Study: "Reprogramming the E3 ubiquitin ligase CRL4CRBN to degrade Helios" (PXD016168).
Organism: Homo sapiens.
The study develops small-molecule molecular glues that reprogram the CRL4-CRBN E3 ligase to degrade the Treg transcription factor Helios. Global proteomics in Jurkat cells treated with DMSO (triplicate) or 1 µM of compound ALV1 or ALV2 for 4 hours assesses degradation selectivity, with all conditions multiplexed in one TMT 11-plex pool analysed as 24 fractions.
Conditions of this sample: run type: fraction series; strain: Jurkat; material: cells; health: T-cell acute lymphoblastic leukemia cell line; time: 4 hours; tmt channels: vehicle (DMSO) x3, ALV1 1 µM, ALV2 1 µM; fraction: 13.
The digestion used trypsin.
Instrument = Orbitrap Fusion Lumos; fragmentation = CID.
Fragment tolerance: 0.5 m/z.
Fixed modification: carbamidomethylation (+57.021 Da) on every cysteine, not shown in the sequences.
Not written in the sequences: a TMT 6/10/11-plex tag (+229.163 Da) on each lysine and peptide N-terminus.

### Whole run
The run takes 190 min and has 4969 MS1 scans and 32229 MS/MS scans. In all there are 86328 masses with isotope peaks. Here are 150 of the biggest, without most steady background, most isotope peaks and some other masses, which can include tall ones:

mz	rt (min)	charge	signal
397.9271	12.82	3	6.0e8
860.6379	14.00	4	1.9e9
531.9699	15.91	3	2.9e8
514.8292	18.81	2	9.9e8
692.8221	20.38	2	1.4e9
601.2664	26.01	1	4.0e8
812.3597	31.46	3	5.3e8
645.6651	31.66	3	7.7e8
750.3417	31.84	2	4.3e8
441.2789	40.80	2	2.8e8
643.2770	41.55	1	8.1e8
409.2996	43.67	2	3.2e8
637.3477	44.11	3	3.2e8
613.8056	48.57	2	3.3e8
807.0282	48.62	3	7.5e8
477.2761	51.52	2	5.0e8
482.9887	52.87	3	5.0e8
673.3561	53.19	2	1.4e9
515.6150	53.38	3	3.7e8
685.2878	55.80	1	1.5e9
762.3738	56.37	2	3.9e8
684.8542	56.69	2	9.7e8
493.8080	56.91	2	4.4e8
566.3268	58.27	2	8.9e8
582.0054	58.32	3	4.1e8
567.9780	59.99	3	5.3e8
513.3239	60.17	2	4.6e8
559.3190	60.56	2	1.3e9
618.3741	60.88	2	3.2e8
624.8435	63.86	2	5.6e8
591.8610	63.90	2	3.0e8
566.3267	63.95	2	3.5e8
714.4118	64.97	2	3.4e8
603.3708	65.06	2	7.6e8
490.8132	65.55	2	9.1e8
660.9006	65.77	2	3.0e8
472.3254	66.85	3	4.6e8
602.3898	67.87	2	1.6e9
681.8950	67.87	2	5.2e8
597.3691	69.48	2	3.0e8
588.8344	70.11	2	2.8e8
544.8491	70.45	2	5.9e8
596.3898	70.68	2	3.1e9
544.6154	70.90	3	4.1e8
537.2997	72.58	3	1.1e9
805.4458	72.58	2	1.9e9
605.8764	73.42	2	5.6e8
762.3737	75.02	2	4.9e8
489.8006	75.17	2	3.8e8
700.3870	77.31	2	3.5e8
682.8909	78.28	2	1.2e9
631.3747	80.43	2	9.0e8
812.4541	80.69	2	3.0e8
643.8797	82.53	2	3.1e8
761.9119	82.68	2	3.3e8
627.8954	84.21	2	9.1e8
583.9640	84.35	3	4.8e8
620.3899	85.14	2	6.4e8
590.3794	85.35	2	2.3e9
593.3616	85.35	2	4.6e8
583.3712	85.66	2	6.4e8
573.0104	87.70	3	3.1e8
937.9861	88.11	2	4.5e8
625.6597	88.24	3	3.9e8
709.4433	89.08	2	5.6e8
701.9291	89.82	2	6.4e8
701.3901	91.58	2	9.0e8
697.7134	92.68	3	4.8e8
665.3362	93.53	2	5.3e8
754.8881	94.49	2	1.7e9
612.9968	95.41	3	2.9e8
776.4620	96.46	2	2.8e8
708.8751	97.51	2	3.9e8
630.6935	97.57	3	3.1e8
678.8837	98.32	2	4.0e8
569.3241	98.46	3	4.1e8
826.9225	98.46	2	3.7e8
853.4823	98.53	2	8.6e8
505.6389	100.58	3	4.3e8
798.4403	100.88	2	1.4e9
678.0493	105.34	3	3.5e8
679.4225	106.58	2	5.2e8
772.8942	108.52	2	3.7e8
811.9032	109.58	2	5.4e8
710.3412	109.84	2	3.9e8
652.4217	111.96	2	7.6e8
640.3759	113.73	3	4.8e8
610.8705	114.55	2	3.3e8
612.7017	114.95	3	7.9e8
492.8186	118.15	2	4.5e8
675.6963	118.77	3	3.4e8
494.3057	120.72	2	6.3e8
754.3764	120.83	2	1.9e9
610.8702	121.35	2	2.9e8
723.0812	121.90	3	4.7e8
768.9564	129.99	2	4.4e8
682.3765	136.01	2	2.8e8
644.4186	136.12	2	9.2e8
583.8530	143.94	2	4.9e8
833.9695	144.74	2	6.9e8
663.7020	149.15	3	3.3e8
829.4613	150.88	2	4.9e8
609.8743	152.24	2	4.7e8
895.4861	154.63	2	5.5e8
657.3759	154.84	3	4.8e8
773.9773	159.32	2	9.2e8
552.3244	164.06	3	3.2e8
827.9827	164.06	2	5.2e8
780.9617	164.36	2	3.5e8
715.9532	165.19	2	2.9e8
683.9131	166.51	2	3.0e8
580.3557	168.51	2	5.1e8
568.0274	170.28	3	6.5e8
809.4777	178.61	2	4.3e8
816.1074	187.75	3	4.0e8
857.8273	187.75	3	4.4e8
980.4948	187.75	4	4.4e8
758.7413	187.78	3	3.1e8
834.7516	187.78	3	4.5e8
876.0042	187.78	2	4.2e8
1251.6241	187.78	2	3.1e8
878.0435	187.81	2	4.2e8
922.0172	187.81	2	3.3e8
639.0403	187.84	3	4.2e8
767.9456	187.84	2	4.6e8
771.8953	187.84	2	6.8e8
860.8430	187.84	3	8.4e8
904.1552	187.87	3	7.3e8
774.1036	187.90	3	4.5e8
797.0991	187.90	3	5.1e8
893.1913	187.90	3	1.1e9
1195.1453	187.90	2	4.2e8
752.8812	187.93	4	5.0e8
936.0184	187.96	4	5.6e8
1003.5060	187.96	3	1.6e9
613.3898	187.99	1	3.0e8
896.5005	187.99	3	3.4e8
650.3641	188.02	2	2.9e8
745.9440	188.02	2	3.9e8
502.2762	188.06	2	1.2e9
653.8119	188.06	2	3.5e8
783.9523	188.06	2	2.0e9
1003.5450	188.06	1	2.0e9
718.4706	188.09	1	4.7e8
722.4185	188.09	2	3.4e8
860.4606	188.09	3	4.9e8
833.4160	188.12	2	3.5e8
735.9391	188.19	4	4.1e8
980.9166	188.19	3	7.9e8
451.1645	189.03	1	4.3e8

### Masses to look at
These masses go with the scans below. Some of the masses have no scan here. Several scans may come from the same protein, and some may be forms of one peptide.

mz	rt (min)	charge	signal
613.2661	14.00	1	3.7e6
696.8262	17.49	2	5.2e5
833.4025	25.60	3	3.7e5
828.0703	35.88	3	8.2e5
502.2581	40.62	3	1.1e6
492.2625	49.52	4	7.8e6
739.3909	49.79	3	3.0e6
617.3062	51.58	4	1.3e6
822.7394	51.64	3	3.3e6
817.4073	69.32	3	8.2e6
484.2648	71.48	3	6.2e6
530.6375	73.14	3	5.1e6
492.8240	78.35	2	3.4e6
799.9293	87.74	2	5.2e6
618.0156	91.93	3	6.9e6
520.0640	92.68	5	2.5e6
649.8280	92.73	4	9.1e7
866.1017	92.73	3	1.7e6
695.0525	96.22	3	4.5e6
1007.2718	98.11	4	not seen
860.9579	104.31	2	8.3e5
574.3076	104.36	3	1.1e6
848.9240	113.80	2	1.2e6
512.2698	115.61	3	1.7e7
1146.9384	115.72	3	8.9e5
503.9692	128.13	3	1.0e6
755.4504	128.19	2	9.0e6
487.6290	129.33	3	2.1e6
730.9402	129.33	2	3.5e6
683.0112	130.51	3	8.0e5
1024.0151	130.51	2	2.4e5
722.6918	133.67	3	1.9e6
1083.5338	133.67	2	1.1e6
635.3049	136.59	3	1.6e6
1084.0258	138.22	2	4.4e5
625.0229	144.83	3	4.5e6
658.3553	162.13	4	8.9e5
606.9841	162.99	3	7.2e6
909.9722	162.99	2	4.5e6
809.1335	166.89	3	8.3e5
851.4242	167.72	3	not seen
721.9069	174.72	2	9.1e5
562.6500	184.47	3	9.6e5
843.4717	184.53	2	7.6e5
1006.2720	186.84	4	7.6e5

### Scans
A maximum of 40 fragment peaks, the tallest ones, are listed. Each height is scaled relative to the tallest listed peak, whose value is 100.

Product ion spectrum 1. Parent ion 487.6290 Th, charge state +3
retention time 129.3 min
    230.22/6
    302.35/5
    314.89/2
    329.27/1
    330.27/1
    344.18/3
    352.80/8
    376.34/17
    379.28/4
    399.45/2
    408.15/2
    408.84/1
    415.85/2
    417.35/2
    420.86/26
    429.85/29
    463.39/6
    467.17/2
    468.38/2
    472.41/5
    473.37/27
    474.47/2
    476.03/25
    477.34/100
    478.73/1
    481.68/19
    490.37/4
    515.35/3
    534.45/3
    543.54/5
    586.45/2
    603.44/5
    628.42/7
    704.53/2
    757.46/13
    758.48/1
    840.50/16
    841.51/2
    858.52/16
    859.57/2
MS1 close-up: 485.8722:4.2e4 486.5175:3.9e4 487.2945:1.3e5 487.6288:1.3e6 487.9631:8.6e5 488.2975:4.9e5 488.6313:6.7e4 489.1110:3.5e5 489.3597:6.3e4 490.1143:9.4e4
Proposed peptide: GDILETLNK
Probability correct: 0.99
Other contenders: none found
Source protein: Mitotic deacetylase-associated SANT domain protein (MIDEAS, Q6PJG2)
Peak assignments:
- y3++, 302.35
- y4++, 352.80
- y1, 376.34
- b5++, 379.28
- y5++, 417.35
- b6-H2O++, 420.86
- b6++, 429.85
- y2-H2O, 472.41
- y2-NH3, 473.37
- y2-NH3 13C, 474.47
- b7-H2O++, 477.34
- prec-H2O+++, 481.68
- y2, 490.37
- b3, 515.35
- b8-H2O++, 534.45
- b8++, 543.54
- y3-NH3, 586.45
- y3, 603.44
- b4, 628.42
- y4, 704.53
- b5, 757.46
- b5 13C, 758.48
- b6-H2O, 840.50
- b6-H2O 13C, 841.51
- b6, 858.52
- b6 13C, 859.57

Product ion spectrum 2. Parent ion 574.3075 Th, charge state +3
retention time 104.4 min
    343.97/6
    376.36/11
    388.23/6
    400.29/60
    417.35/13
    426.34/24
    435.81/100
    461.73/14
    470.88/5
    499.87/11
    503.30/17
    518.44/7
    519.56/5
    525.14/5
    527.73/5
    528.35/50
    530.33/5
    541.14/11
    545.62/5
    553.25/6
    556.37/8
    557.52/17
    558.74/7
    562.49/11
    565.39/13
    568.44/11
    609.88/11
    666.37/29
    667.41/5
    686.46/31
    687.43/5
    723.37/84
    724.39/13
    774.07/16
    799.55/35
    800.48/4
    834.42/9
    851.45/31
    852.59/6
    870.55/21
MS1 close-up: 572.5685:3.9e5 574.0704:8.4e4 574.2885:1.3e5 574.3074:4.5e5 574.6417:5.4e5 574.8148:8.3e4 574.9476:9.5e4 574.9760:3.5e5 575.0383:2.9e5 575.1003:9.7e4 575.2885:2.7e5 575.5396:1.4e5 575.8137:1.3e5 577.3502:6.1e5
Proposed peptide: EVVELAQGYDNVR
Probability correct: 0.99
Other contenders: none found
Source protein: Xylosyltransferase 2 (XYLT2, Q9H1B5)
Peak assignments:
- y3, 388.23
- b5++, 400.29
- y7-H2O++, 417.35
- y7++, 426.34
- b6++, 435.81
- y8++, 461.73
- b7++, 499.87
- y4, 503.30
- y9++, 518.44
- b8++, 528.35
- b3, 557.52
- prec-H2O+++, 568.44
- b9++, 609.88
- y5, 666.37
- b4, 686.46
- b4 13C, 687.43
- y6, 723.37
- b12++, 774.07
- b5, 799.55
- b5 13C, 800.48
- y7-NH3, 834.42
- y7, 851.45
- b6, 870.55

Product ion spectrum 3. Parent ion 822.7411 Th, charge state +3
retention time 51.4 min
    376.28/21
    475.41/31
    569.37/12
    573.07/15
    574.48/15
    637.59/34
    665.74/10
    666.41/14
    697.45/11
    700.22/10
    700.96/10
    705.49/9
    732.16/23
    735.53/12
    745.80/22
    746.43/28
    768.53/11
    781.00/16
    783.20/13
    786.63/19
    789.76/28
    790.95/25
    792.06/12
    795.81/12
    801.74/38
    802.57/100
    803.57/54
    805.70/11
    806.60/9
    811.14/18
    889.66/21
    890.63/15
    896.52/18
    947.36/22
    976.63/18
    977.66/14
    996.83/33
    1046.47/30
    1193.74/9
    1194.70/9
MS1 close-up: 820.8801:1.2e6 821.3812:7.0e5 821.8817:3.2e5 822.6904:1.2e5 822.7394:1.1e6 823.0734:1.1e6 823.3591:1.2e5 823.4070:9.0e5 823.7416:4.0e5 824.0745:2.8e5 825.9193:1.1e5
Proposed peptide: AMHQAQTM[+15.9949]EGCSSPMVVK
Probability correct: 0.99
Other contenders: none found
Source protein: CUGBP Elav-like family member 1 (CELF1, Q92879)
Peak assignments:
- y1, 376.28
- y2, 475.41
- b3, 569.37
- b8++, 573.07
- y3, 574.48
- b9++, 637.59
- b10++, 665.74
- b4, 697.45
- y4, 705.49
- y11++, 735.53
- b11++, 745.80
- b5, 768.53
- b12++, 789.76
- y5, 802.57
- y5 13C, 803.57
- y6, 889.66
- y6 13C, 890.63
- b6, 896.52
- b15++, 947.36
- y7, 976.63
- y7 13C, 977.66
- b16++, 996.83
- b17++, 1046.47
- y9, 1193.74

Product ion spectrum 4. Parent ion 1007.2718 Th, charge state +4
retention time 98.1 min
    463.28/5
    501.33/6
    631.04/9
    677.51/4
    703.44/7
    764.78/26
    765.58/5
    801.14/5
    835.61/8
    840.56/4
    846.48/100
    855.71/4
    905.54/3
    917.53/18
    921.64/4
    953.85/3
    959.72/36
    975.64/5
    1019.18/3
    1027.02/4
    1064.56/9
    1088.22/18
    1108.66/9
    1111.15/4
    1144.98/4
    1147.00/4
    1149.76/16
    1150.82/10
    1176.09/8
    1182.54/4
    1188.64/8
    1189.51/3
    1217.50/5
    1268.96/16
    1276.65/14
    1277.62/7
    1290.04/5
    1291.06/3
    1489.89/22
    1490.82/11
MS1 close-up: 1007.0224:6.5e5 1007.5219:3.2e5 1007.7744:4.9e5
Proposed peptide: VGDSDGSSNLDGKKEDEDPQDGGSLASTLSK at M+1
Probability correct: 0.85
Other contenders: something unlisted (confidence 0.15)
Source protein: G patch domain-containing protein 8 (GPATCH8, Q9UKJ3)
Peak assignments:
- y2, 463.28
- b3, 501.33
- y4, 677.51
- b5, 703.44
- b16+++ or y5, 764.78
- y6, 835.61
- y20+++, 917.53
- b21+++, 959.72
- b25+++, 1064.56
- b26+++, 1088.22
- y26+++, 1108.66
- y10, 1149.76
- y10 13C, 1150.82
- b29+++, 1188.64
- b18++, 1268.96
- b11, 1276.65
- b11 13C, 1277.62
- y13, 1489.89
- y13 13C, 1490.82

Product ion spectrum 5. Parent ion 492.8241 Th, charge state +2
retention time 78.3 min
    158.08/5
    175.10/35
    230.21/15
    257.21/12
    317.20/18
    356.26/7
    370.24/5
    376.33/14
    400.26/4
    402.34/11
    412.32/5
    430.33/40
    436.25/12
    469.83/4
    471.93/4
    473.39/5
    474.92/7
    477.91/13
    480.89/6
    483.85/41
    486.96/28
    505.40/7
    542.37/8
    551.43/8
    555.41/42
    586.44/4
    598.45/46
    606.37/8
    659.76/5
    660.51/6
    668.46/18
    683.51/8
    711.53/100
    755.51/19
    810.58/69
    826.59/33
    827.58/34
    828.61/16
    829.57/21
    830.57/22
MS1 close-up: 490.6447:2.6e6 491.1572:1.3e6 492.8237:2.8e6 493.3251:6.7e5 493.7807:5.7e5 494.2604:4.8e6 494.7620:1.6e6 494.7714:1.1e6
Proposed peptide: SIPALVR
Probability correct: 0.50
Other contenders: SLPAIVR (confidence 0.50)
Mass alone cannot separate the I and L versions.
Source protein: Intermembrane lipid transfer protein VPS13B (VPS13B, Q7Z7G8) (or a close relative)
Peak assignments for the first candidate:
- y1-NH3, 158.08
- y1, 175.10
- y2-NH3, 257.21
- b1, 317.20
- y3-NH3, 370.24
- a2, 402.34
- b2-H2O, 412.32
- b2, 430.33
- prec-H2O++, 483.85
- y5, 555.41
- b4, 598.45
- y6, 668.46
- a5, 683.51
- b5, 711.53
- b6, 810.58

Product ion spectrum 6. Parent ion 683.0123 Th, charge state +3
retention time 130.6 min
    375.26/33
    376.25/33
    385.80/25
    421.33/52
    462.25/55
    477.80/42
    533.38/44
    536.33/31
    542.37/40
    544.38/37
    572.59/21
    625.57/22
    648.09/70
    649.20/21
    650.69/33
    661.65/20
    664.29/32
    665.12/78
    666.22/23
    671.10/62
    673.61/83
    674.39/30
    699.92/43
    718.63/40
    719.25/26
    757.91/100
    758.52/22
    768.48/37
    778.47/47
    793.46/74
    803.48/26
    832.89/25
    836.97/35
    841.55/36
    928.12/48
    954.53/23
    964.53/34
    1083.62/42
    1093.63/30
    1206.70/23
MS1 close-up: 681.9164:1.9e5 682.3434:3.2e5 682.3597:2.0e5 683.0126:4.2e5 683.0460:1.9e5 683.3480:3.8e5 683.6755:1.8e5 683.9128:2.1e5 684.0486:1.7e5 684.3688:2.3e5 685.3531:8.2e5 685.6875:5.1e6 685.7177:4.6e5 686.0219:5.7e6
Proposed peptide: NSQNPALEWNMASSIR
Probability correct: 0.99
Other contenders: none found
Source protein: Intermembrane lipid transfer protein VPS13B (VPS13B, Q7Z7G8)
Peak assignments:
- y3, 375.26
- b5++, 385.80
- y4, 462.25
- y5, 533.38
- b8++, 542.37
- y6, 664.29
- b11++, 757.91
- y7, 778.47
- b12++, 793.46
- b13++, 836.97
- b6, 841.55
- b15-H2O++, 928.12
- b7, 954.53
- y8, 964.53
- b8, 1083.62
- y9, 1093.63
- y10, 1206.70

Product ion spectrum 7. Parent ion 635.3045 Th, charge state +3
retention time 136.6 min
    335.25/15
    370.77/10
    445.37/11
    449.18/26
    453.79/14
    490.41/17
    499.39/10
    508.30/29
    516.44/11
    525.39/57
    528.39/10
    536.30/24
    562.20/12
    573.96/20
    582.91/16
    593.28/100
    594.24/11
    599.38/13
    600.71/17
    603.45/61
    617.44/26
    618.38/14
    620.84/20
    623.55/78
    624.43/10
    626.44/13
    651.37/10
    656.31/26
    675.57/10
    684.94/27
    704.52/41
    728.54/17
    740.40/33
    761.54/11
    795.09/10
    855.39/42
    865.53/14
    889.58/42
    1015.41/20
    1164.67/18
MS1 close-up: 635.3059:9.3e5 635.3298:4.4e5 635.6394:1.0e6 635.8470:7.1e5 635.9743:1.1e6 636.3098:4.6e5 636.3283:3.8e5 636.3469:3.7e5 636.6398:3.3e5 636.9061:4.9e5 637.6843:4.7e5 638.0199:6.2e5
Proposed peptide: FLLTGQCDFGSNCR
Probability correct: 0.99
Other contenders: none found
Source protein: Zinc finger matrin-type protein 5 (ZMAT5, Q9UDW3)
Peak assignments:
- y2, 335.25
- y6++, 370.77
- b6++, 445.37
- y3, 449.18
- b2, 490.41
- y8-H2O++, 499.39
- y8++, 508.30
- b7-H2O++, 516.44
- b7++, 525.39
- y4, 536.30
- b8-H2O++, 573.96
- b8++, 582.91
- y5, 593.28
- y5 13C, 594.24
- y10++, 600.71
- b3, 603.45
- y11++, 651.37
- b9++, 656.31
- b10++, 684.94
- b4, 704.52
- b11++, 728.54
- y6, 740.40
- b5, 761.54
- y7, 855.39
- b13++, 865.53
- b6, 889.58
- y8, 1015.41
- b8, 1164.67

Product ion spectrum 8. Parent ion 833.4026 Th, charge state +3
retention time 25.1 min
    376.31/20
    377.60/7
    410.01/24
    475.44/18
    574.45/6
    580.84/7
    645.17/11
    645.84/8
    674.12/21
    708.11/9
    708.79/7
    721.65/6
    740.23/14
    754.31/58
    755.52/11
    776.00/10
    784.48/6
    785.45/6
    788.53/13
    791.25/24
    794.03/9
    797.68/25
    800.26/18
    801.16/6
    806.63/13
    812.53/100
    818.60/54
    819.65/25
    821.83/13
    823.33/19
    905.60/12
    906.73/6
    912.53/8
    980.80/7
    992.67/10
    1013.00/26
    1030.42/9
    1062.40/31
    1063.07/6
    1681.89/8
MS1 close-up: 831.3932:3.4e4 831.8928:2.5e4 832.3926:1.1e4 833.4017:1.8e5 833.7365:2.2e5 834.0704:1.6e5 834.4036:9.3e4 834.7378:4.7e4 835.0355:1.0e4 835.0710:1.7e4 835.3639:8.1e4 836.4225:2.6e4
Against scan 3, this peptide measures about 31.98 Da heavier. Shared peaks include that scan's y1, y2 and y3. Moved by the same mass, divided by the ion's charge: scan 3's b17++ to 1062.40.
Proposed peptide: AM[+31.9898]HQAQTMEGCSSPM[+15.9949]VVK
Probability correct: 0.50
Other contenders: AMHQAQTM[+31.9898]EGCSSPM[+15.9949]VVK (confidence 0.35); something unlisted (confidence 0.15)
The site of the modification is ambiguous.
Source protein: CUGBP Elav-like family member 1 (CELF1, Q92879)
Peak assignments for the first candidate:
- y1, 376.31
- y5++, 410.01
- y2, 475.44
- y3, 574.45
- b8++, 580.84
- b9++, 645.17
- b10++, 674.12
- y4, 721.65
- b11++, 754.31
- b12-H2O++, 788.53
- b12++, 797.68
- y5, 818.60
- y5 13C, 819.65
- y6, 905.60
- y6 13C, 906.73
- y7, 992.67
- b17++, 1062.40
- y13-NH3, 1681.89

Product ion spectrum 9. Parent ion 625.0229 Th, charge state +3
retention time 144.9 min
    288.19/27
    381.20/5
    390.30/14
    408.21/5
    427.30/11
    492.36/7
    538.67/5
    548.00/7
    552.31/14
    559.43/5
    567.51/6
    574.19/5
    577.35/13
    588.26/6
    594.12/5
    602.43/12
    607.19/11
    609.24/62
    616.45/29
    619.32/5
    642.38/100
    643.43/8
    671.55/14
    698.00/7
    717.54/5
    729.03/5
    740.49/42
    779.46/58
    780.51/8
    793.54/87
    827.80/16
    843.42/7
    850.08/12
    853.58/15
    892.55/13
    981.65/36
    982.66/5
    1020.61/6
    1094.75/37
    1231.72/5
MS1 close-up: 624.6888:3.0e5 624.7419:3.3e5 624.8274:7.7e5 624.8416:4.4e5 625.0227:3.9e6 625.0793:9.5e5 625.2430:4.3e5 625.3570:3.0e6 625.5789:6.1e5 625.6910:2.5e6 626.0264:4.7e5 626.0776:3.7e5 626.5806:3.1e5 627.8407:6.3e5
Proposed peptide: ALYYLQIHPQELR
Probability correct: 0.99
Other contenders: none found
Source protein: DNA damage-binding protein 1 (DDB1, Q16531)
Peak assignments:
- y2, 288.19
- y6++, 390.30
- b7++, 548.00
- b3-H2O, 559.43
- y9++, 567.51
- b3, 577.35
- b8++, 616.45
- prec-H2O+++, 619.32
- y5, 642.38
- y5 13C, 643.43
- b10++, 729.03
- b4, 740.49
- y6, 779.46
- y6 13C, 780.51
- b11++, 793.54
- b12++, 850.08
- b5, 853.58
- y7, 892.55
- b6, 981.65
- b6 13C, 982.66
- y8, 1020.61
- b7, 1094.75
- b8, 1231.72

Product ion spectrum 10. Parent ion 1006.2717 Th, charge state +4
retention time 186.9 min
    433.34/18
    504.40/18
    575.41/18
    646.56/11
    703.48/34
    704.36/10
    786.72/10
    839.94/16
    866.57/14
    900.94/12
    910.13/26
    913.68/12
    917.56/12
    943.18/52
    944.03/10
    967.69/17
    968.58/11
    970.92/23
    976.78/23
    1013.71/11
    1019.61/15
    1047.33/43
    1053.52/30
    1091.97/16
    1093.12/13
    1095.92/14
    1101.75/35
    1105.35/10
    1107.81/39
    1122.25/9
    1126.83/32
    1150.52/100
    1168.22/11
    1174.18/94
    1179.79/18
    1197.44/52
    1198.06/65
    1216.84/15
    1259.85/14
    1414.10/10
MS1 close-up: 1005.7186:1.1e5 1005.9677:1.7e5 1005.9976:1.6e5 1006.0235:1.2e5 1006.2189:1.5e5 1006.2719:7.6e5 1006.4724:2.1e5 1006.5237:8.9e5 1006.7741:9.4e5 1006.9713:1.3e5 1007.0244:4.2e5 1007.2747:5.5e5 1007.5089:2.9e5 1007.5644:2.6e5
Proposed peptide: none found

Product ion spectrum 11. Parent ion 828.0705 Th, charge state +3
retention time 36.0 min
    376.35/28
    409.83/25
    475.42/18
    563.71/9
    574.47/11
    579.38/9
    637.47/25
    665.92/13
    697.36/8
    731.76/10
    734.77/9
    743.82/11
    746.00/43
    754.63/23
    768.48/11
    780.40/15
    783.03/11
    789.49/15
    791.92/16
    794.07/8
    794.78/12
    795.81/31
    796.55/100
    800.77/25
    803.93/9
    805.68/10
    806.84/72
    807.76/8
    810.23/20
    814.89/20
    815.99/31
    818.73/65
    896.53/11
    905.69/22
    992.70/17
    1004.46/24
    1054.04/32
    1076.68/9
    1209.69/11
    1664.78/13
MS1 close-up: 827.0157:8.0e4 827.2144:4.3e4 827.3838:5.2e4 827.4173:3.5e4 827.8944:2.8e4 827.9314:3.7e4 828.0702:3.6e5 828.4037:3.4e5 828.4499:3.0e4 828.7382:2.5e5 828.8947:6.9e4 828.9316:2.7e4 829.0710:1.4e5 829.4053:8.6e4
Compared with scan 3, this peptide measures about 15.99 Da heavier. Shared peaks include that scan's b6, b9++, b10++, b11++, b12++, y1, y2 and y3. Moved by the same mass, divided by the ion's charge: scan 3's b16++ to 1004.46, b17++ to 1054.04, y5 to 818.73, y6 to 905.69, y7 to 992.70.
Proposed peptide: AMHQAQTM[+15.9949]EGCSSPM[+15.9949]VVK
Probability correct: 0.99
Other contenders: none found
Source protein: CUGBP Elav-like family member 1 (CELF1, Q92879)
Peak assignments:
- y1, 376.35
- y5++, 409.83
- y2, 475.42
- y3, 574.47
- b9++, 637.47
- b10++, 665.92
- b4, 697.36
- y11++, 743.82
- b11++, 746.00
- b5, 768.48
- b12-H2O++, 780.40
- b12++, 789.49
- y12++, 794.07
- y5, 818.73
- b6, 896.53
- y6, 905.69
- y7, 992.70
- b16++, 1004.46
- b17++, 1054.04
- y9, 1209.69
- b13, 1664.78

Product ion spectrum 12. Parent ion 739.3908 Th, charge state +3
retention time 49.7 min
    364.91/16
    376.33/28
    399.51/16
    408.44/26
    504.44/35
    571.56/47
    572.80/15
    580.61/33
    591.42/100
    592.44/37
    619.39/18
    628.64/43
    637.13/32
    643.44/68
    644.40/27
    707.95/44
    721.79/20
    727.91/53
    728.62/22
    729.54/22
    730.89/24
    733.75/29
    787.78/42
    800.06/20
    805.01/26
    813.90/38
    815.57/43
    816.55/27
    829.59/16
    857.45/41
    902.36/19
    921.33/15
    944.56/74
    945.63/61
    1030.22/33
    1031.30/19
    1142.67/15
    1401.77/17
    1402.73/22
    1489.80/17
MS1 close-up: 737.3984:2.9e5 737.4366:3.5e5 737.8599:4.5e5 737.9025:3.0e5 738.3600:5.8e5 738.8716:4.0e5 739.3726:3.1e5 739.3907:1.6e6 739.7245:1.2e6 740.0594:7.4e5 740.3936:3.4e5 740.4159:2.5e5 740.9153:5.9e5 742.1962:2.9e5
Proposed peptide: ALGGDVSDQSLESHSQK
Probability correct: 0.99
Other contenders: none found
Source protein: G patch domain-containing protein 8 (GPATCH8, Q9UKJ3)
Peak assignments:
- y4++, 364.91
- y1, 376.33
- y5++, 408.44
- y2, 504.44
- b10-H2O++, 571.56
- b10++, 580.61
- y3, 591.42
- y3 13C, 592.44
- y9++ or b11++, 637.13
- b5, 643.44
- b5 13C, 644.40
- y4, 728.62
- prec-H2O+++, 733.75
- y12++, 787.78
- b14++, 813.90
- y5, 815.57
- y5 13C, 816.55
- b7, 829.59
- y15++, 902.36
- b16++, 921.33
- y6 or b8, 944.56
- b12, 1401.77

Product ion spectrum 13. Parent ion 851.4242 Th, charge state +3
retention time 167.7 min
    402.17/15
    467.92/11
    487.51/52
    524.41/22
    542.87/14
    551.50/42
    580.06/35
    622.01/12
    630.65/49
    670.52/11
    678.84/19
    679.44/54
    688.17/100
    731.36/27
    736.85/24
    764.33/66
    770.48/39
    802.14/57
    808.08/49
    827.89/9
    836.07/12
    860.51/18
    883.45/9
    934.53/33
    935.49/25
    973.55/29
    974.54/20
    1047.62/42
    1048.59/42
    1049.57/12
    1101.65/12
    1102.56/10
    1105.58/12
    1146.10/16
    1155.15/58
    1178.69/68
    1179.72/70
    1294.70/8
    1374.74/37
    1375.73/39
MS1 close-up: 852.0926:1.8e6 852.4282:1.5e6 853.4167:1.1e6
Proposed peptide: QGSEDNLQGTDPPPVGEEEVLL
Probability correct: 0.60
Other contenders: something unlisted (confidence 0.40)
Source protein: Isoform 3 of Calcium/calmodulin-dependent protein kinase kinase 2 (CAMKK2, Q96RR4-3), if the peptide is right
Peak assignments:
- b11-H2O++, 678.84
- b11++, 688.17
- y6, 731.36
- b6, 860.51
- b7, 973.55
- b7 13C, 974.54
- b8, 1101.65
- b8 13C, 1102.56
- y11, 1178.69
- b11, 1374.74
- b11 13C, 1375.73

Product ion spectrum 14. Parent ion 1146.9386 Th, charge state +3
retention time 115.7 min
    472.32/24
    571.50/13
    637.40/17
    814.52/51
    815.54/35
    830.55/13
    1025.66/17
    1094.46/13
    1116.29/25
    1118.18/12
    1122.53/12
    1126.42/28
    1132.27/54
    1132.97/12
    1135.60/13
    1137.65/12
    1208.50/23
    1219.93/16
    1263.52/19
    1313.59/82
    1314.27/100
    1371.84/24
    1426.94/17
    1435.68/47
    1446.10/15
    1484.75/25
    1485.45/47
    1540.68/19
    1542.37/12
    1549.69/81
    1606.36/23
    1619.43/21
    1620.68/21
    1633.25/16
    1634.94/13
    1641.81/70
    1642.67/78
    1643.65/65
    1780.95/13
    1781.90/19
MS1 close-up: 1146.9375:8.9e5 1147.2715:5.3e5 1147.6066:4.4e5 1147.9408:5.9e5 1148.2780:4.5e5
Proposed peptide: IEVQDTSGGTTALRPSASTQALSS[+27.9949]SVSSSK
Probability correct: 0.10
Other contenders: IEVQDTSGGTTALRPSASTQALSSS[+27.9949]VSSSK (confidence 0.10); IEVQDTSGGTTALRPSASTQALS[+27.9949]SSVSSSK (confidence 0.10); something unlisted (confidence 0.70)
The site of the modification is ambiguous.
Source protein: DNA damage-binding protein 1 (DDB1, Q16531), if the peptide is right
Peak assignments for the first candidate:
- b2, 472.32
- b3, 571.50
- y4, 637.40
- b5, 814.52
- y8 or y18++, 1025.66
- y25++, 1313.59
- b12-H2O, 1371.84
- b13-H2O or y28++, 1484.75
- b14-NH3, 1641.81
- b14-NH3 13C, 1642.67
- y16, 1780.95

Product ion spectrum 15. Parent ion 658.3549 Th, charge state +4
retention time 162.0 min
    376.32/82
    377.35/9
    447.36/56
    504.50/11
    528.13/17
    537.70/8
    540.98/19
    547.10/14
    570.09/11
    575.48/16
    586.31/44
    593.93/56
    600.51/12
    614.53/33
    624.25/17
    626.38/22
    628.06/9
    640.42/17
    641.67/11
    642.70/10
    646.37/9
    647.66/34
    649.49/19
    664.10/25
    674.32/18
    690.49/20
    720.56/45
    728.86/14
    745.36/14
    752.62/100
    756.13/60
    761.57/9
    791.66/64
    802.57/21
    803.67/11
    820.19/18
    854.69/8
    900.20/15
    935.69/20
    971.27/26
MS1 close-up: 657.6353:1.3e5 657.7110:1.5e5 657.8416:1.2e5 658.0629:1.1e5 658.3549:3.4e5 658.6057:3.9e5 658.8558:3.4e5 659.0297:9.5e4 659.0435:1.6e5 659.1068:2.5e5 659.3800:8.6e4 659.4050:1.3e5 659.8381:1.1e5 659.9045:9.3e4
Proposed peptide: HQVMINQFVLAAGCAADQAK
Probability correct: 0.99
Other contenders: none found
Source protein: UBA-like domain-containing protein 2 (UBALD2, Q8IYN6)
Peak assignments:
- y1, 376.32
- y1 13C, 377.35
- y2, 447.36
- b7++, 540.98
- y3, 575.48
- b8++, 614.53
- b9++, 664.10
- y4, 690.49
- b10++, 720.56
- b11++, 756.13
- y5, 761.57
- b12++, 791.66
- b13++, 820.19
- b14++, 900.20
- b15++, 935.69
- b16++, 971.27

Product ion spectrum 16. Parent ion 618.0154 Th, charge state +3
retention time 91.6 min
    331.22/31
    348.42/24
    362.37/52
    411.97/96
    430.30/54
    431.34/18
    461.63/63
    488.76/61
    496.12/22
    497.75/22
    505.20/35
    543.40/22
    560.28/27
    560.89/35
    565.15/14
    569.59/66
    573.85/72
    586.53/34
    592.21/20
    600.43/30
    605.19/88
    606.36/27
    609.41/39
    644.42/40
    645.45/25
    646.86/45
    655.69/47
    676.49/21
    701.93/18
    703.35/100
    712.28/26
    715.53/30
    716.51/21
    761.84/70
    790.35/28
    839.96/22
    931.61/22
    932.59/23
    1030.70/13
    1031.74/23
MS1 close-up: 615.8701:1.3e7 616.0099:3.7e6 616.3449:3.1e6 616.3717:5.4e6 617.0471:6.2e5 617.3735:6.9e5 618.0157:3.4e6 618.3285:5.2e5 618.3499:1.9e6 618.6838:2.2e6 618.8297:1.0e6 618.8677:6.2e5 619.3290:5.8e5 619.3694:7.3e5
Proposed peptide: HCPVVVSEATIVGVR
Probability correct: 0.99
Other contenders: none found
Source protein: Breakpoint cluster region protein (BCR, P11274)
Peak assignments:
- y3, 331.22
- b4++, 362.37
- b5++, 411.97
- y4, 430.30
- y4 13C, 431.34
- b6++, 461.63
- b7++, 505.20
- y5, 543.40
- b8-H2O++, 560.28
- y11++, 565.15
- b8++, 569.59
- b9++, 605.19
- y6, 644.42
- b10++, 655.69
- b11++, 712.28
- y7, 715.53
- b12++, 761.84
- b13++, 790.35
- b14++, 839.96
- y9, 931.61
- y10, 1030.70

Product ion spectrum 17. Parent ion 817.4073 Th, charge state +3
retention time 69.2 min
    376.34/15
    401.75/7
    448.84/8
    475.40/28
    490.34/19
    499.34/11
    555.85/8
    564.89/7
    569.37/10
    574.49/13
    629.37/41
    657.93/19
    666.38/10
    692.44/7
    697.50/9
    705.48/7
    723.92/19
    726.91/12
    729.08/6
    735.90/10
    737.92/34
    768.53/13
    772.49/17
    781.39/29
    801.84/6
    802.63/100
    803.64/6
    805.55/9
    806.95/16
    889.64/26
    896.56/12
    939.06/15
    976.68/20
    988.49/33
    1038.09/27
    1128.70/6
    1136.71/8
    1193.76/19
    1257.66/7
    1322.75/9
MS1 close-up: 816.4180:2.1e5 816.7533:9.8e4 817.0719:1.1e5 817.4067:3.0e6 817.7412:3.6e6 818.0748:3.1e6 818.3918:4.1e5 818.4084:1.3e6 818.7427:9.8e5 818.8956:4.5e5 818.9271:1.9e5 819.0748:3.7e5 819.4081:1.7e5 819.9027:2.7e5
Relative to scan 3, the neutral mass is about 16.00 Da lighter. Recurring here: that scan's y1, y2, y3, y4, y5, y6, y7 and y9. Shifted by that mass, divided by the ion's charge: that scan's b8++ to 564.89, b9++ to 629.37, b10++ to 657.93, b11++ to 737.92, b12++ to 781.39.
Proposed peptide: AMHQAQTMEGCSSPMVVK
Probability correct: 0.99
Other contenders: none found
Source protein: CUGBP Elav-like family member 1 (CELF1, Q92879)
Peak assignments:
- y1, 376.34
- y5++, 401.75
- b6++, 448.84
- y2, 475.40
- b7++, 499.34
- b8++, 564.89
- b3, 569.37
- y3, 574.49
- b9++, 629.37
- b10++, 657.93
- b4, 697.50
- y4, 705.48
- b11-H2O++, 729.08
- b11++, 737.92
- b5, 768.53
- b12-H2O++, 772.49
- b12++, 781.39
- y5, 802.63
- y5 13C, 803.64
- y6, 889.64
- b6, 896.56
- b15++, 939.06
- y7, 976.68
- b16++, 988.49
- b17++, 1038.09
- b8, 1128.70
- y8, 1136.71
- y9, 1193.76
- b9, 1257.66
- y10, 1322.75

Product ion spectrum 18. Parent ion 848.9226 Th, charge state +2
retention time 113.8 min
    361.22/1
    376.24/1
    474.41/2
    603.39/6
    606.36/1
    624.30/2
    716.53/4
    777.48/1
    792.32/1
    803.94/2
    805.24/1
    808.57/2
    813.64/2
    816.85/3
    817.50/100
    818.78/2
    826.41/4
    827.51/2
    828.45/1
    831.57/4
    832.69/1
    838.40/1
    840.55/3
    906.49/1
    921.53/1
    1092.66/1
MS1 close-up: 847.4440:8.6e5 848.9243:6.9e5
Proposed peptide: AGGGCVM[+15.9949]TIGEMLR
Probability correct: 0.50
Other contenders: AGGGCVMTIGEM[+15.9949]LR (confidence 0.10); something unlisted (confidence 0.40)
The site of the modification is ambiguous.
Source protein: Pre-mRNA-splicing factor 38B (PRPF38B, Q5VTL8), if the peptide is right
Peak assignments for the first candidate: no ion series assigned

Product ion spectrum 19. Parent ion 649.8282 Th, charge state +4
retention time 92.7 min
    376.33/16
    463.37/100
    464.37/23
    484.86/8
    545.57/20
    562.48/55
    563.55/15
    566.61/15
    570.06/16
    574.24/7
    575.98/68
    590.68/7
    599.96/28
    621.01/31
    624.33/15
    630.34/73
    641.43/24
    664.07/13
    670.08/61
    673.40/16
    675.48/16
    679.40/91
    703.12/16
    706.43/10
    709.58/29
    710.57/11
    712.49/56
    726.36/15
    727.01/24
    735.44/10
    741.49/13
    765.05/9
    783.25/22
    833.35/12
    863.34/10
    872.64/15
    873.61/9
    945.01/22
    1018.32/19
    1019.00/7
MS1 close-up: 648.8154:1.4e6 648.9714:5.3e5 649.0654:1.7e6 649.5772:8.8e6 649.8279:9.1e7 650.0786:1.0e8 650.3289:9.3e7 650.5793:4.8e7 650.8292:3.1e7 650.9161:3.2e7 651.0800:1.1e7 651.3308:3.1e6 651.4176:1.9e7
Proposed peptide: CLATPCHTSGHICYFVSK
Probability correct: 0.99
Other contenders: none found
Source protein: Hydroxyacylglutathione hydrolase, mitochondrial (HAGH, Q16775)
Peak assignments:
- y1, 376.33
- y2, 463.37
- y2 13C, 464.37
- y3, 562.48
- y3 13C, 563.55
- b3, 574.24
- b13+++, 575.98
- b14+++, 630.34
- b4, 675.48
- b15+++, 679.40
- y4, 709.58
- y4 13C, 710.57
- b16+++, 712.49
- b11++, 726.36
- b12++, 783.25
- y12++, 833.35
- y5, 872.64
- y5 13C, 873.61
- b15++, 1018.32

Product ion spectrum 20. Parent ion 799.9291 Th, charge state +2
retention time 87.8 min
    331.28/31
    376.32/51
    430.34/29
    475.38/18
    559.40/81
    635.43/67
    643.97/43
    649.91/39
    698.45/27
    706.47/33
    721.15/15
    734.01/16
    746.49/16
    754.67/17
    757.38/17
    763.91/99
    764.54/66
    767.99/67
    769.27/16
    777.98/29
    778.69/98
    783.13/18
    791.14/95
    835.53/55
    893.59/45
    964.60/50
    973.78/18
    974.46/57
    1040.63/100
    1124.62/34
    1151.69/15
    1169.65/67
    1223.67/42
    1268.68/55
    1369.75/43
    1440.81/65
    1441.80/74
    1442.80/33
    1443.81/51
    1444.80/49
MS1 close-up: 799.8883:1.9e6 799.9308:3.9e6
Proposed peptide: TVEFEECVK
Probability correct: 0.99
Other contenders: none found
Source protein: Arf-GAP with coiled-coil, ANK repeat and PH domain-containing protein 3 (ACAP3, Q96P50)
Peak assignments:
- b1, 331.28
- y1, 376.32
- b2, 430.34
- y2, 475.38
- b3, 559.40
- y3, 635.43
- b4, 706.47
- y4-H2O, 746.49
- y4, 764.54
- prec-H2O++, 791.14
- b5, 835.53
- y5, 893.59
- b6, 964.60
- y6, 1040.63
- b7, 1124.62
- y7-H2O, 1151.69
- y7, 1169.65
- b8, 1223.67
- y8, 1268.68

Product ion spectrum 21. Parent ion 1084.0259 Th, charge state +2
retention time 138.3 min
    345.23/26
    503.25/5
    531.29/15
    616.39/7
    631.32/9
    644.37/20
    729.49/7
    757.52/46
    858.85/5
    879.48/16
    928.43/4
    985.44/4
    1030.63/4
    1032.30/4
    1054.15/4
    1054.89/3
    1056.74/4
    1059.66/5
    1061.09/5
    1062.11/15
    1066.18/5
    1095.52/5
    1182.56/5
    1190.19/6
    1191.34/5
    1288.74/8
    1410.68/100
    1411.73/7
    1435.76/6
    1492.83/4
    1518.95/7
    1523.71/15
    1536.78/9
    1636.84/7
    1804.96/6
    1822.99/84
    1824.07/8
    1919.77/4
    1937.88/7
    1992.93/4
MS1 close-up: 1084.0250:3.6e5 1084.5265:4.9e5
Proposed peptide: N[+0.9840]GEIIPMSSEFTPETER
Probability correct: 0.99
Other contenders: none found
Source protein: Protein phosphatase 1H (PPM1H, Q9ULR3)
Peak assignments:
- b1, 345.23
- a3, 503.25
- b3, 531.29
- a4, 616.39
- y5, 631.32
- b4, 644.37
- a5, 729.49
- b5, 757.52
- y7, 879.48
- b7, 985.44
- y9, 1095.52
- y10, 1182.56
- b10, 1288.74
- y12, 1410.68
- y12 13C, 1411.73
- b11, 1435.76
- y13, 1523.71
- b12, 1536.78
- y14, 1636.84
- y16-H2O, 1804.96
- y16, 1822.99
- y16 13C, 1824.07
- b16, 1992.93

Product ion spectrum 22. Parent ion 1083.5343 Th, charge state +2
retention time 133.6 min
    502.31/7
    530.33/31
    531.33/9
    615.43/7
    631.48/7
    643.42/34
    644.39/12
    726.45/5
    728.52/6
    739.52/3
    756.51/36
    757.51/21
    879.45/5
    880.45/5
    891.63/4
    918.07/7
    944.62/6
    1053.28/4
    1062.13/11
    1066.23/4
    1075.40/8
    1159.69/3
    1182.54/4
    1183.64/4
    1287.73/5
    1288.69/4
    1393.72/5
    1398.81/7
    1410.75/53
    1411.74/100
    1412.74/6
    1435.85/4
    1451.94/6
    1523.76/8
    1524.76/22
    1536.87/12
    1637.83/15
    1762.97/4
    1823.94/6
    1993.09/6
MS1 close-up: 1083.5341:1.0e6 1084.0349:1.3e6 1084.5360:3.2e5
Against scan 21, the neutral mass is about 0.98 Da lighter. Recurring here: that scan's y5, y7, y10, y12 and y13.
Proposed peptide: NGEIIPMSSEFTPETER
Probability correct: 0.90
Other contenders: none found
Source protein: Protein phosphatase 1H (PPM1H, Q9ULR3)
Peak assignments:
- a3, 502.31
- b3, 530.33
- b3 13C, 531.33
- a4, 615.43
- y5, 631.48
- b4, 643.42
- b4 13C, 644.39
- a5, 728.52
- b5-NH3, 739.52
- b5, 756.51
- b5 13C, 757.51
- y7, 879.45
- prec-NH3++, 1075.40
- y10, 1182.54
- b10, 1287.73
- b10 13C, 1288.69
- y12-NH3, 1393.72
- y12, 1410.75
- y13, 1523.76

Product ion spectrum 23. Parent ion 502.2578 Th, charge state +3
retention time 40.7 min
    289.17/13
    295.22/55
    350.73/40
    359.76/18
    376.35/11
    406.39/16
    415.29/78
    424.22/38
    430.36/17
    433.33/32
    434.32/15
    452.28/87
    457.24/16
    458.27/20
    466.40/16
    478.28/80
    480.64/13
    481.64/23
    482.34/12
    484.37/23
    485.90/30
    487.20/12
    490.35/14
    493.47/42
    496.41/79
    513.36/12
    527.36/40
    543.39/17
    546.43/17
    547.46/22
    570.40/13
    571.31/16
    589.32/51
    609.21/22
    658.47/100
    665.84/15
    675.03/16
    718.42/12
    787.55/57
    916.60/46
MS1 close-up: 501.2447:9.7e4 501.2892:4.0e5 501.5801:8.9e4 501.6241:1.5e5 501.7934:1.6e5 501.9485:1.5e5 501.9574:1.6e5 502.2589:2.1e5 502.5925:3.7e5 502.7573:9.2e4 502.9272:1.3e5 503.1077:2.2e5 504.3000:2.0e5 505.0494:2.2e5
Proposed peptide: LSLDEEHYNR
Probability correct: 0.99
Other contenders: none found
Source protein: Intermembrane lipid transfer protein VPS13B (VPS13B, Q7Z7G8)
Peak assignments:
- y2, 289.17
- y4++, 295.22
- y5++, 359.76
- y6++, 424.22
- b2, 430.36
- y3, 452.28
- y7++, 481.64
- prec-H2O+++, 496.41
- b7++, 527.36
- b3, 543.39
- y4-H2O, 571.31
- y4, 589.32
- b8++, 609.21
- b4, 658.47
- b9++, 665.84
- y5, 718.42
- b5, 787.55
- b6, 916.60

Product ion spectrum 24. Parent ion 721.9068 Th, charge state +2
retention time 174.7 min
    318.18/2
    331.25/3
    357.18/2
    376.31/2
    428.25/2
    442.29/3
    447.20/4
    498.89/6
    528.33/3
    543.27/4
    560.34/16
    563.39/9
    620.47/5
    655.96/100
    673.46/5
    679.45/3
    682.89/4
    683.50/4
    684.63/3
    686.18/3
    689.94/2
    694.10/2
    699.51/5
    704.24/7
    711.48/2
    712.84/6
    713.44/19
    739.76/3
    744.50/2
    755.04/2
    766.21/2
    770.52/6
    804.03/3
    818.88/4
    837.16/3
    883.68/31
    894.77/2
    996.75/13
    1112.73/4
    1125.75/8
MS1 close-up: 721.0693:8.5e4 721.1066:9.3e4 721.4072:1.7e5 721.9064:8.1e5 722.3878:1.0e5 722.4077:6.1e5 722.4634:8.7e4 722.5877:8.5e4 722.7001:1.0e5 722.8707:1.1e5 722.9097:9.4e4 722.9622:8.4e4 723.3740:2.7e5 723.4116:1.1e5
Proposed peptide: TPSALAILENAN
Probability correct: 0.99
Other contenders: none found
Source protein: Fructose-bisphosphate aldolase C (ALDOC, P09972)
Peak assignments:
- y3, 318.18
- b1, 331.25
- b2, 428.25
- y4, 447.20
- y5-NH3, 543.27
- y5, 560.34
- y6, 673.46
- b5, 699.51
- y7, 744.50
- b6, 770.52
- b7, 883.68
- b8, 996.75
- y11, 1112.73
- b9, 1125.75

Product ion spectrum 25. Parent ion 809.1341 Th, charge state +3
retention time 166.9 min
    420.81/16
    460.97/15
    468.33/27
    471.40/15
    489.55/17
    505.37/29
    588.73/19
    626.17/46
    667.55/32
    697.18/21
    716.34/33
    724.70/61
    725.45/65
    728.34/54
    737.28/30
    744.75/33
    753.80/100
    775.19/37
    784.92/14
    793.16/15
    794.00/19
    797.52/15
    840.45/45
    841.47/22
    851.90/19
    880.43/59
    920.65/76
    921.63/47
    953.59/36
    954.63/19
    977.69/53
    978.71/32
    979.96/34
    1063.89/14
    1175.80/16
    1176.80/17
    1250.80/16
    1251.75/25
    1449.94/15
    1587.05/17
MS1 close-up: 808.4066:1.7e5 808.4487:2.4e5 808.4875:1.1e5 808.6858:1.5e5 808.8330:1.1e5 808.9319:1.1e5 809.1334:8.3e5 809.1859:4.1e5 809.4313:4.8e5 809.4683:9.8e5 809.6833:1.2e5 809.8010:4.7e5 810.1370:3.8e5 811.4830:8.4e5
Proposed peptide: VAAPVGPVGPTPTVLPM[+15.9949]GAPVPR
Probability correct: 0.90
Other contenders: none found
Source protein: Splicing factor 3B subunit 2 (SF3B2, Q13435)
Peak assignments:
- y8++, 420.81
- b8++, 460.97
- y4, 468.33
- b3, 471.40
- b9++, 489.55
- b11++, 588.73
- y12++, 626.17
- b5, 667.55
- y14++ or b6, 724.70
- b14++, 737.28
- y15++, 753.80
- y8, 840.45
- y8 13C, 841.47
- y17++, 851.90
- y18++, 880.43
- b8, 920.65
- b8 13C, 921.63
- y9, 953.59
- y9 13C, 954.63
- b9, 977.69
- b9 13C, 978.71
- b19++, 979.96
- b11, 1175.80
- y12, 1250.80

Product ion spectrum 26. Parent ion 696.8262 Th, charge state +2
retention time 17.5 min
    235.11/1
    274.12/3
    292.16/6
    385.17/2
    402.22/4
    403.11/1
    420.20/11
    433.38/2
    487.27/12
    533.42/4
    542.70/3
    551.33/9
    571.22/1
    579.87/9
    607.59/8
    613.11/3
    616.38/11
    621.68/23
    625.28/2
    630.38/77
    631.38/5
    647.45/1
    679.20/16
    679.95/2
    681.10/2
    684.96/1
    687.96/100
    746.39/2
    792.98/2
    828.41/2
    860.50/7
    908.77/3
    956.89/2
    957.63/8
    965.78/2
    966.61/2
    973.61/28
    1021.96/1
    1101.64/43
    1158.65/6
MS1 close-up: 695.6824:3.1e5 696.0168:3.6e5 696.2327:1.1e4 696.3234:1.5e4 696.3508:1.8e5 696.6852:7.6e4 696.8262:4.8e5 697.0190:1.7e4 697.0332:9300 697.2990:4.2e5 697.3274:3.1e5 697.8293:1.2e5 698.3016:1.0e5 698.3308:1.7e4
Proposed peptide: QGSEDNLQGTD
Probability correct: 0.99
Other contenders: none found
Source protein: Isoform 3 of Calcium/calmodulin-dependent protein kinase kinase 2 (CAMKK2, Q96RR4-3)
Peak assignments:
- y3-H2O, 274.12
- y3, 292.16
- y4-H2O, 402.22
- y4-H2O 13C, 403.11
- y4, 420.20
- y5, 533.42
- y6-NH3, 630.38
- b4, 631.38
- prec-H2O++, 687.96
- b5, 746.39
- b6, 860.50
- b7, 973.61
- b8, 1101.64
- b9, 1158.65

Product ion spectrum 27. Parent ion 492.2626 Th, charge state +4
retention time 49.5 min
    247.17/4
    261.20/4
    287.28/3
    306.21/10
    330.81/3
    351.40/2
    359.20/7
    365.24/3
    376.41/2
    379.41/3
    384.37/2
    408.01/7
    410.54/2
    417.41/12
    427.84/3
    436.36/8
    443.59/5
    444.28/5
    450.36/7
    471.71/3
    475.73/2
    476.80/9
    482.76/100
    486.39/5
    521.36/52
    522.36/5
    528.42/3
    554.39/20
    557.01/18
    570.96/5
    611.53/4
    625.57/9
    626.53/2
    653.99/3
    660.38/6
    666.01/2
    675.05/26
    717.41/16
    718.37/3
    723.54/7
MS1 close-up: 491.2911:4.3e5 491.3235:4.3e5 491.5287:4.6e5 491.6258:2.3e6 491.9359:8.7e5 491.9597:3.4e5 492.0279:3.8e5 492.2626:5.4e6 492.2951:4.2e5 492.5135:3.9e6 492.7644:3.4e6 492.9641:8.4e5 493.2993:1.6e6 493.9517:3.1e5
Proposed peptide: GPHPPGGLLGHGPQEMR
Probability correct: 0.99
Other contenders: none found
Source protein: pre-mRNA 3' end processing protein WDR33 (WDR33, Q9C0J8)
Peak assignments:
- b1, 287.28
- y2, 306.21
- b2, 384.37
- b11+++ or y3-H2O, 417.41
- y14-H2O+++, 476.80
- y14+++, 482.76
- b3, 521.36
- b3 13C, 522.36
- b15+++, 554.39
- b10++, 557.01
- b11++, 625.57
- b12++, 653.99
- y5, 660.38
- y13++, 675.05
- y6, 717.41
- y6 13C, 718.37
- y14++, 723.54

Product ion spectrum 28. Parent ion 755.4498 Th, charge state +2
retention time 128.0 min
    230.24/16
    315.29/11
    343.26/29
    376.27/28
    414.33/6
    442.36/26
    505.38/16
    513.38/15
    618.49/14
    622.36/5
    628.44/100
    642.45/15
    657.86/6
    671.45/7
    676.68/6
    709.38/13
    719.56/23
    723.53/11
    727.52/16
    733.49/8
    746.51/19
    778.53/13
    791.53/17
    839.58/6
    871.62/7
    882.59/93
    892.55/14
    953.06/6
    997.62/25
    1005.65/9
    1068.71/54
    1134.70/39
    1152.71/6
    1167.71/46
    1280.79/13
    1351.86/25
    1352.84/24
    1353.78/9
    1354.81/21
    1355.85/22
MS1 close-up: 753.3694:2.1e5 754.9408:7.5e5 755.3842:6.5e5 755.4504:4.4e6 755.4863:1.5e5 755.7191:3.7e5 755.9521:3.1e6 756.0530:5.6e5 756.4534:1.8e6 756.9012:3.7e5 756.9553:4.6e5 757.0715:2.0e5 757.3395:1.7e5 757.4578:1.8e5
Proposed peptide: LVADYTLEK
Probability correct: 0.99
Other contenders: none found
Source protein: Helicase ARIP4 (RAD54L2, Q9Y4B4)
Peak assignments:
- a1, 315.29
- b1, 343.26
- y1, 376.27
- a2, 414.33
- b2, 442.36
- y2, 505.38
- b3, 513.38
- y3, 618.49
- b4, 628.44
- y4, 719.56
- prec-H2O++, 746.51
- b5, 791.53
- y5, 882.59
- b6, 892.55
- y6, 997.62
- b7, 1005.65
- y7, 1068.71
- b8, 1134.70
- y8, 1167.71

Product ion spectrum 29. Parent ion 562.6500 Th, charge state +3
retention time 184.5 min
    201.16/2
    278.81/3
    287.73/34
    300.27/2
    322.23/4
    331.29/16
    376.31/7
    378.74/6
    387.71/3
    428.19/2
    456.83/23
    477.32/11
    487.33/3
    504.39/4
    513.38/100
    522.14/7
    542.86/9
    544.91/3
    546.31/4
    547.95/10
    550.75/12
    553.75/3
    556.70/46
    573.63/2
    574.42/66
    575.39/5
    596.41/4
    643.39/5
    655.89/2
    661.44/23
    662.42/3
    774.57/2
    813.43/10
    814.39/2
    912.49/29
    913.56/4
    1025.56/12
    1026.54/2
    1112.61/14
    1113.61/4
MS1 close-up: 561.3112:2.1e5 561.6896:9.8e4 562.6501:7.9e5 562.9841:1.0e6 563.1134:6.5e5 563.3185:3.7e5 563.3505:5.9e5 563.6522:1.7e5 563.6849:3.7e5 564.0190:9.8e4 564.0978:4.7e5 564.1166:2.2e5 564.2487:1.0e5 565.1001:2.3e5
Proposed peptide: FCFEVLSPTK
Probability correct: 0.99
Other contenders: none found
Source protein: Arf-GAP with coiled-coil, ANK repeat and PH domain-containing protein 3 (ACAP3, Q96P50)
Peak assignments:
- y3++, 287.73
- y4++, 331.29
- y1, 376.31
- y5-H2O++, 378.74
- y5++, 387.71
- b5++, 456.83
- y2, 477.32
- b6-H2O++, 504.39
- b6++, 513.38
- b7-H2O++, 547.95
- y3, 574.42
- b8-H2O++, 596.41
- y4-H2O, 643.39
- y4, 661.44
- y4 13C, 662.42
- y5, 774.57
- b4, 813.43
- b4 13C, 814.39
- b5, 912.49
- b5 13C, 913.56
- b6, 1025.56
- b6 13C, 1026.54
- b7, 1112.61
- b7 13C, 1113.61

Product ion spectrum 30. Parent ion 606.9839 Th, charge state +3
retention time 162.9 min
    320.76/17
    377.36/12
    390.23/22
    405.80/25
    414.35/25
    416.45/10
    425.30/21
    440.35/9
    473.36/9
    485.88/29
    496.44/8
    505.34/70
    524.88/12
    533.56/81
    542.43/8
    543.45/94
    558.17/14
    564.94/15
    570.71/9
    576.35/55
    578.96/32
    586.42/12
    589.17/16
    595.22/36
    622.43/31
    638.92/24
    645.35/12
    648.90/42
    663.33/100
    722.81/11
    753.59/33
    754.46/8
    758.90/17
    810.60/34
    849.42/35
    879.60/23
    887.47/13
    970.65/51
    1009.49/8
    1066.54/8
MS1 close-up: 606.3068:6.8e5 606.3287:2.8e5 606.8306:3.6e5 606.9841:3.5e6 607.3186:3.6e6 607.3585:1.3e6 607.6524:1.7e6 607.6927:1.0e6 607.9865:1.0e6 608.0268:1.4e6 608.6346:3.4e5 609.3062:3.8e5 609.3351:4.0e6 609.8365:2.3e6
Proposed peptide: SLLPLGCWSADSQR
Probability correct: 0.99
Other contenders: none found
Source protein: Acylamino-acid-releasing enzyme (APEH, P13798)
Peak assignments:
- b4++, 320.76
- b5++, 377.36
- y3, 390.23
- b6++, 405.80
- y7-H2O++, 416.45
- y7++, 425.30
- b7++, 485.88
- y8-H2O++, 496.44
- y4, 505.34
- y9-H2O++, 524.88
- y9++, 533.56
- b3, 543.45
- y5, 576.35
- b8++, 578.96
- b9++ or b4-H2O, 622.43
- y11++, 638.92
- y6-H2O, 645.35
- b10-H2O++, 648.90
- y6, 663.33
- b5, 753.59
- b5 13C, 754.46
- b12++, 758.90
- b6, 810.60
- y7, 849.42
- b7, 970.65
- y8, 1009.49
- y9, 1066.54

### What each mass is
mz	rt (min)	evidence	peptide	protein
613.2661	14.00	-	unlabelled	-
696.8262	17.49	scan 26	QGSEDNLQGTD	CAMKK2
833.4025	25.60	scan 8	AM[+31.9898]HQAQTMEGCSSPM[+15.9949]VVK (site uncertain)	CELF1
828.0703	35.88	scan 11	AMHQAQTM[+15.9949]EGCSSPM[+15.9949]VVK	CELF1
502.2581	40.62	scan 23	LSLDEEHYNR	VPS13B
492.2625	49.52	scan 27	GPHPPGGLLGHGPQEMR	WDR33
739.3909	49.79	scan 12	ALGGDVSDQSLESHSQK	GPATCH8
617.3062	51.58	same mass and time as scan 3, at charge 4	AMHQAQTM[+15.9949]EGCSSPMVVK	CELF1
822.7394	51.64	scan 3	AMHQAQTM[+15.9949]EGCSSPMVVK	CELF1
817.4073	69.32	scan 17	AMHQAQTMEGCSSPMVVK	CELF1
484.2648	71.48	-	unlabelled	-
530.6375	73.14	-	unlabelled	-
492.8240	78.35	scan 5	SIPALVR (I or L uncertain)	VPS13B (or a close relative)
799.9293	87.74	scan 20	TVEFEECVK	ACAP3
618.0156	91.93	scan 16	HCPVVVSEATIVGVR	BCR
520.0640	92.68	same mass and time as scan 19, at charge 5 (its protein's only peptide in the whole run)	CLATPCHTSGHICYFVSK	HAGH (rests on one peptide)
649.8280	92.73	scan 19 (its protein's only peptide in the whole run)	CLATPCHTSGHICYFVSK	HAGH (rests on one peptide)
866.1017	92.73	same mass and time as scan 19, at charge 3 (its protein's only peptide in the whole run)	CLATPCHTSGHICYFVSK	HAGH (rests on one peptide)
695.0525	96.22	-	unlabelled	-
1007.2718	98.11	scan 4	VGDSDGSSNLDGKKEDEDPQDGGSLASTLSK at M+1	GPATCH8
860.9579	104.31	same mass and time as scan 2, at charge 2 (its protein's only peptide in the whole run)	EVVELAQGYDNVR	XYLT2 (rests on one peptide)
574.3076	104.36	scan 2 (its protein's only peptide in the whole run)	EVVELAQGYDNVR	XYLT2 (rests on one peptide)
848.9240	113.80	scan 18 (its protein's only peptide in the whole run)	AGGGCVM[+15.9949]TIGEMLR (only a guess)	PRPF38B, if the peptide is right (rests on one peptide)
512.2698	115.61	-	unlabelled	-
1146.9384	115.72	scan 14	IEVQDTSGGTTALRPSASTQALSS[+27.9949]SVSSSK (only a guess)	DDB1, if the peptide is right
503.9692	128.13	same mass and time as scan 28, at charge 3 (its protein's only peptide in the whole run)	LVADYTLEK	RAD54L2 (rests on one peptide)
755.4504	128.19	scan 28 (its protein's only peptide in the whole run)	LVADYTLEK	RAD54L2 (rests on one peptide)
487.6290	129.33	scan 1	GDILETLNK	MIDEAS
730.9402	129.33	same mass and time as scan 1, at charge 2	GDILETLNK	MIDEAS
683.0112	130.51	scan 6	NSQNPALEWNMASSIR	VPS13B
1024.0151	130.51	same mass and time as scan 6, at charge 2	NSQNPALEWNMASSIR	VPS13B
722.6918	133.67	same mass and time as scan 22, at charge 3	NGEIIPMSSEFTPETER	PPM1H
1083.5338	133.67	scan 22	NGEIIPMSSEFTPETER	PPM1H
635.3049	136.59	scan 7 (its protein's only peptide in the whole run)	FLLTGQCDFGSNCR	ZMAT5 (rests on one peptide)
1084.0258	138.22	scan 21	N[+0.9840]GEIIPMSSEFTPETER	PPM1H
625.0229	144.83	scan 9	ALYYLQIHPQELR	DDB1
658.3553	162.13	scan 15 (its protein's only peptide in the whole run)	HQVMINQFVLAAGCAADQAK	UBALD2 (rests on one peptide)
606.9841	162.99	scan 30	SLLPLGCWSADSQR	APEH
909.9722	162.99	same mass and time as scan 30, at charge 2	SLLPLGCWSADSQR	APEH
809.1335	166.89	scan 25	VAAPVGPVGPTPTVLPM[+15.9949]GAPVPR	SF3B2
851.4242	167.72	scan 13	QGSEDNLQGTDPPPVGEEEVLL (uncertain)	CAMKK2, if the peptide is right
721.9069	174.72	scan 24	TPSALAILENAN	ALDOC
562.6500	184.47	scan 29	FCFEVLSPTK	ACAP3
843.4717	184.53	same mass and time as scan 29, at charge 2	FCFEVLSPTK	ACAP3
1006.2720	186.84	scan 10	unlabelled	-

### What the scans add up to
- Scans 4 and 12: 2 peptides of G patch domain-containing protein 8 (GPATCH8, Q9UKJ3). These scans cover residues 346-376 and 485-501 of its 1502 residues.
- Scans 5, 6 and 23: 3 peptides of Intermembrane lipid transfer protein VPS13B (VPS13B, Q7Z7G8). These scans cover residues 1662-1677, 3201-3207 and 3726-3735 of its 4022 residues. 1 of the peptides could also come from a close relative.
- Scans 20 and 29: 2 peptides of Arf-GAP with coiled-coil, ANK repeat and PH domain-containing protein 3 (ACAP3, Q96P50). These scans cover residues 2-10 and 330-339 of its 834 residues.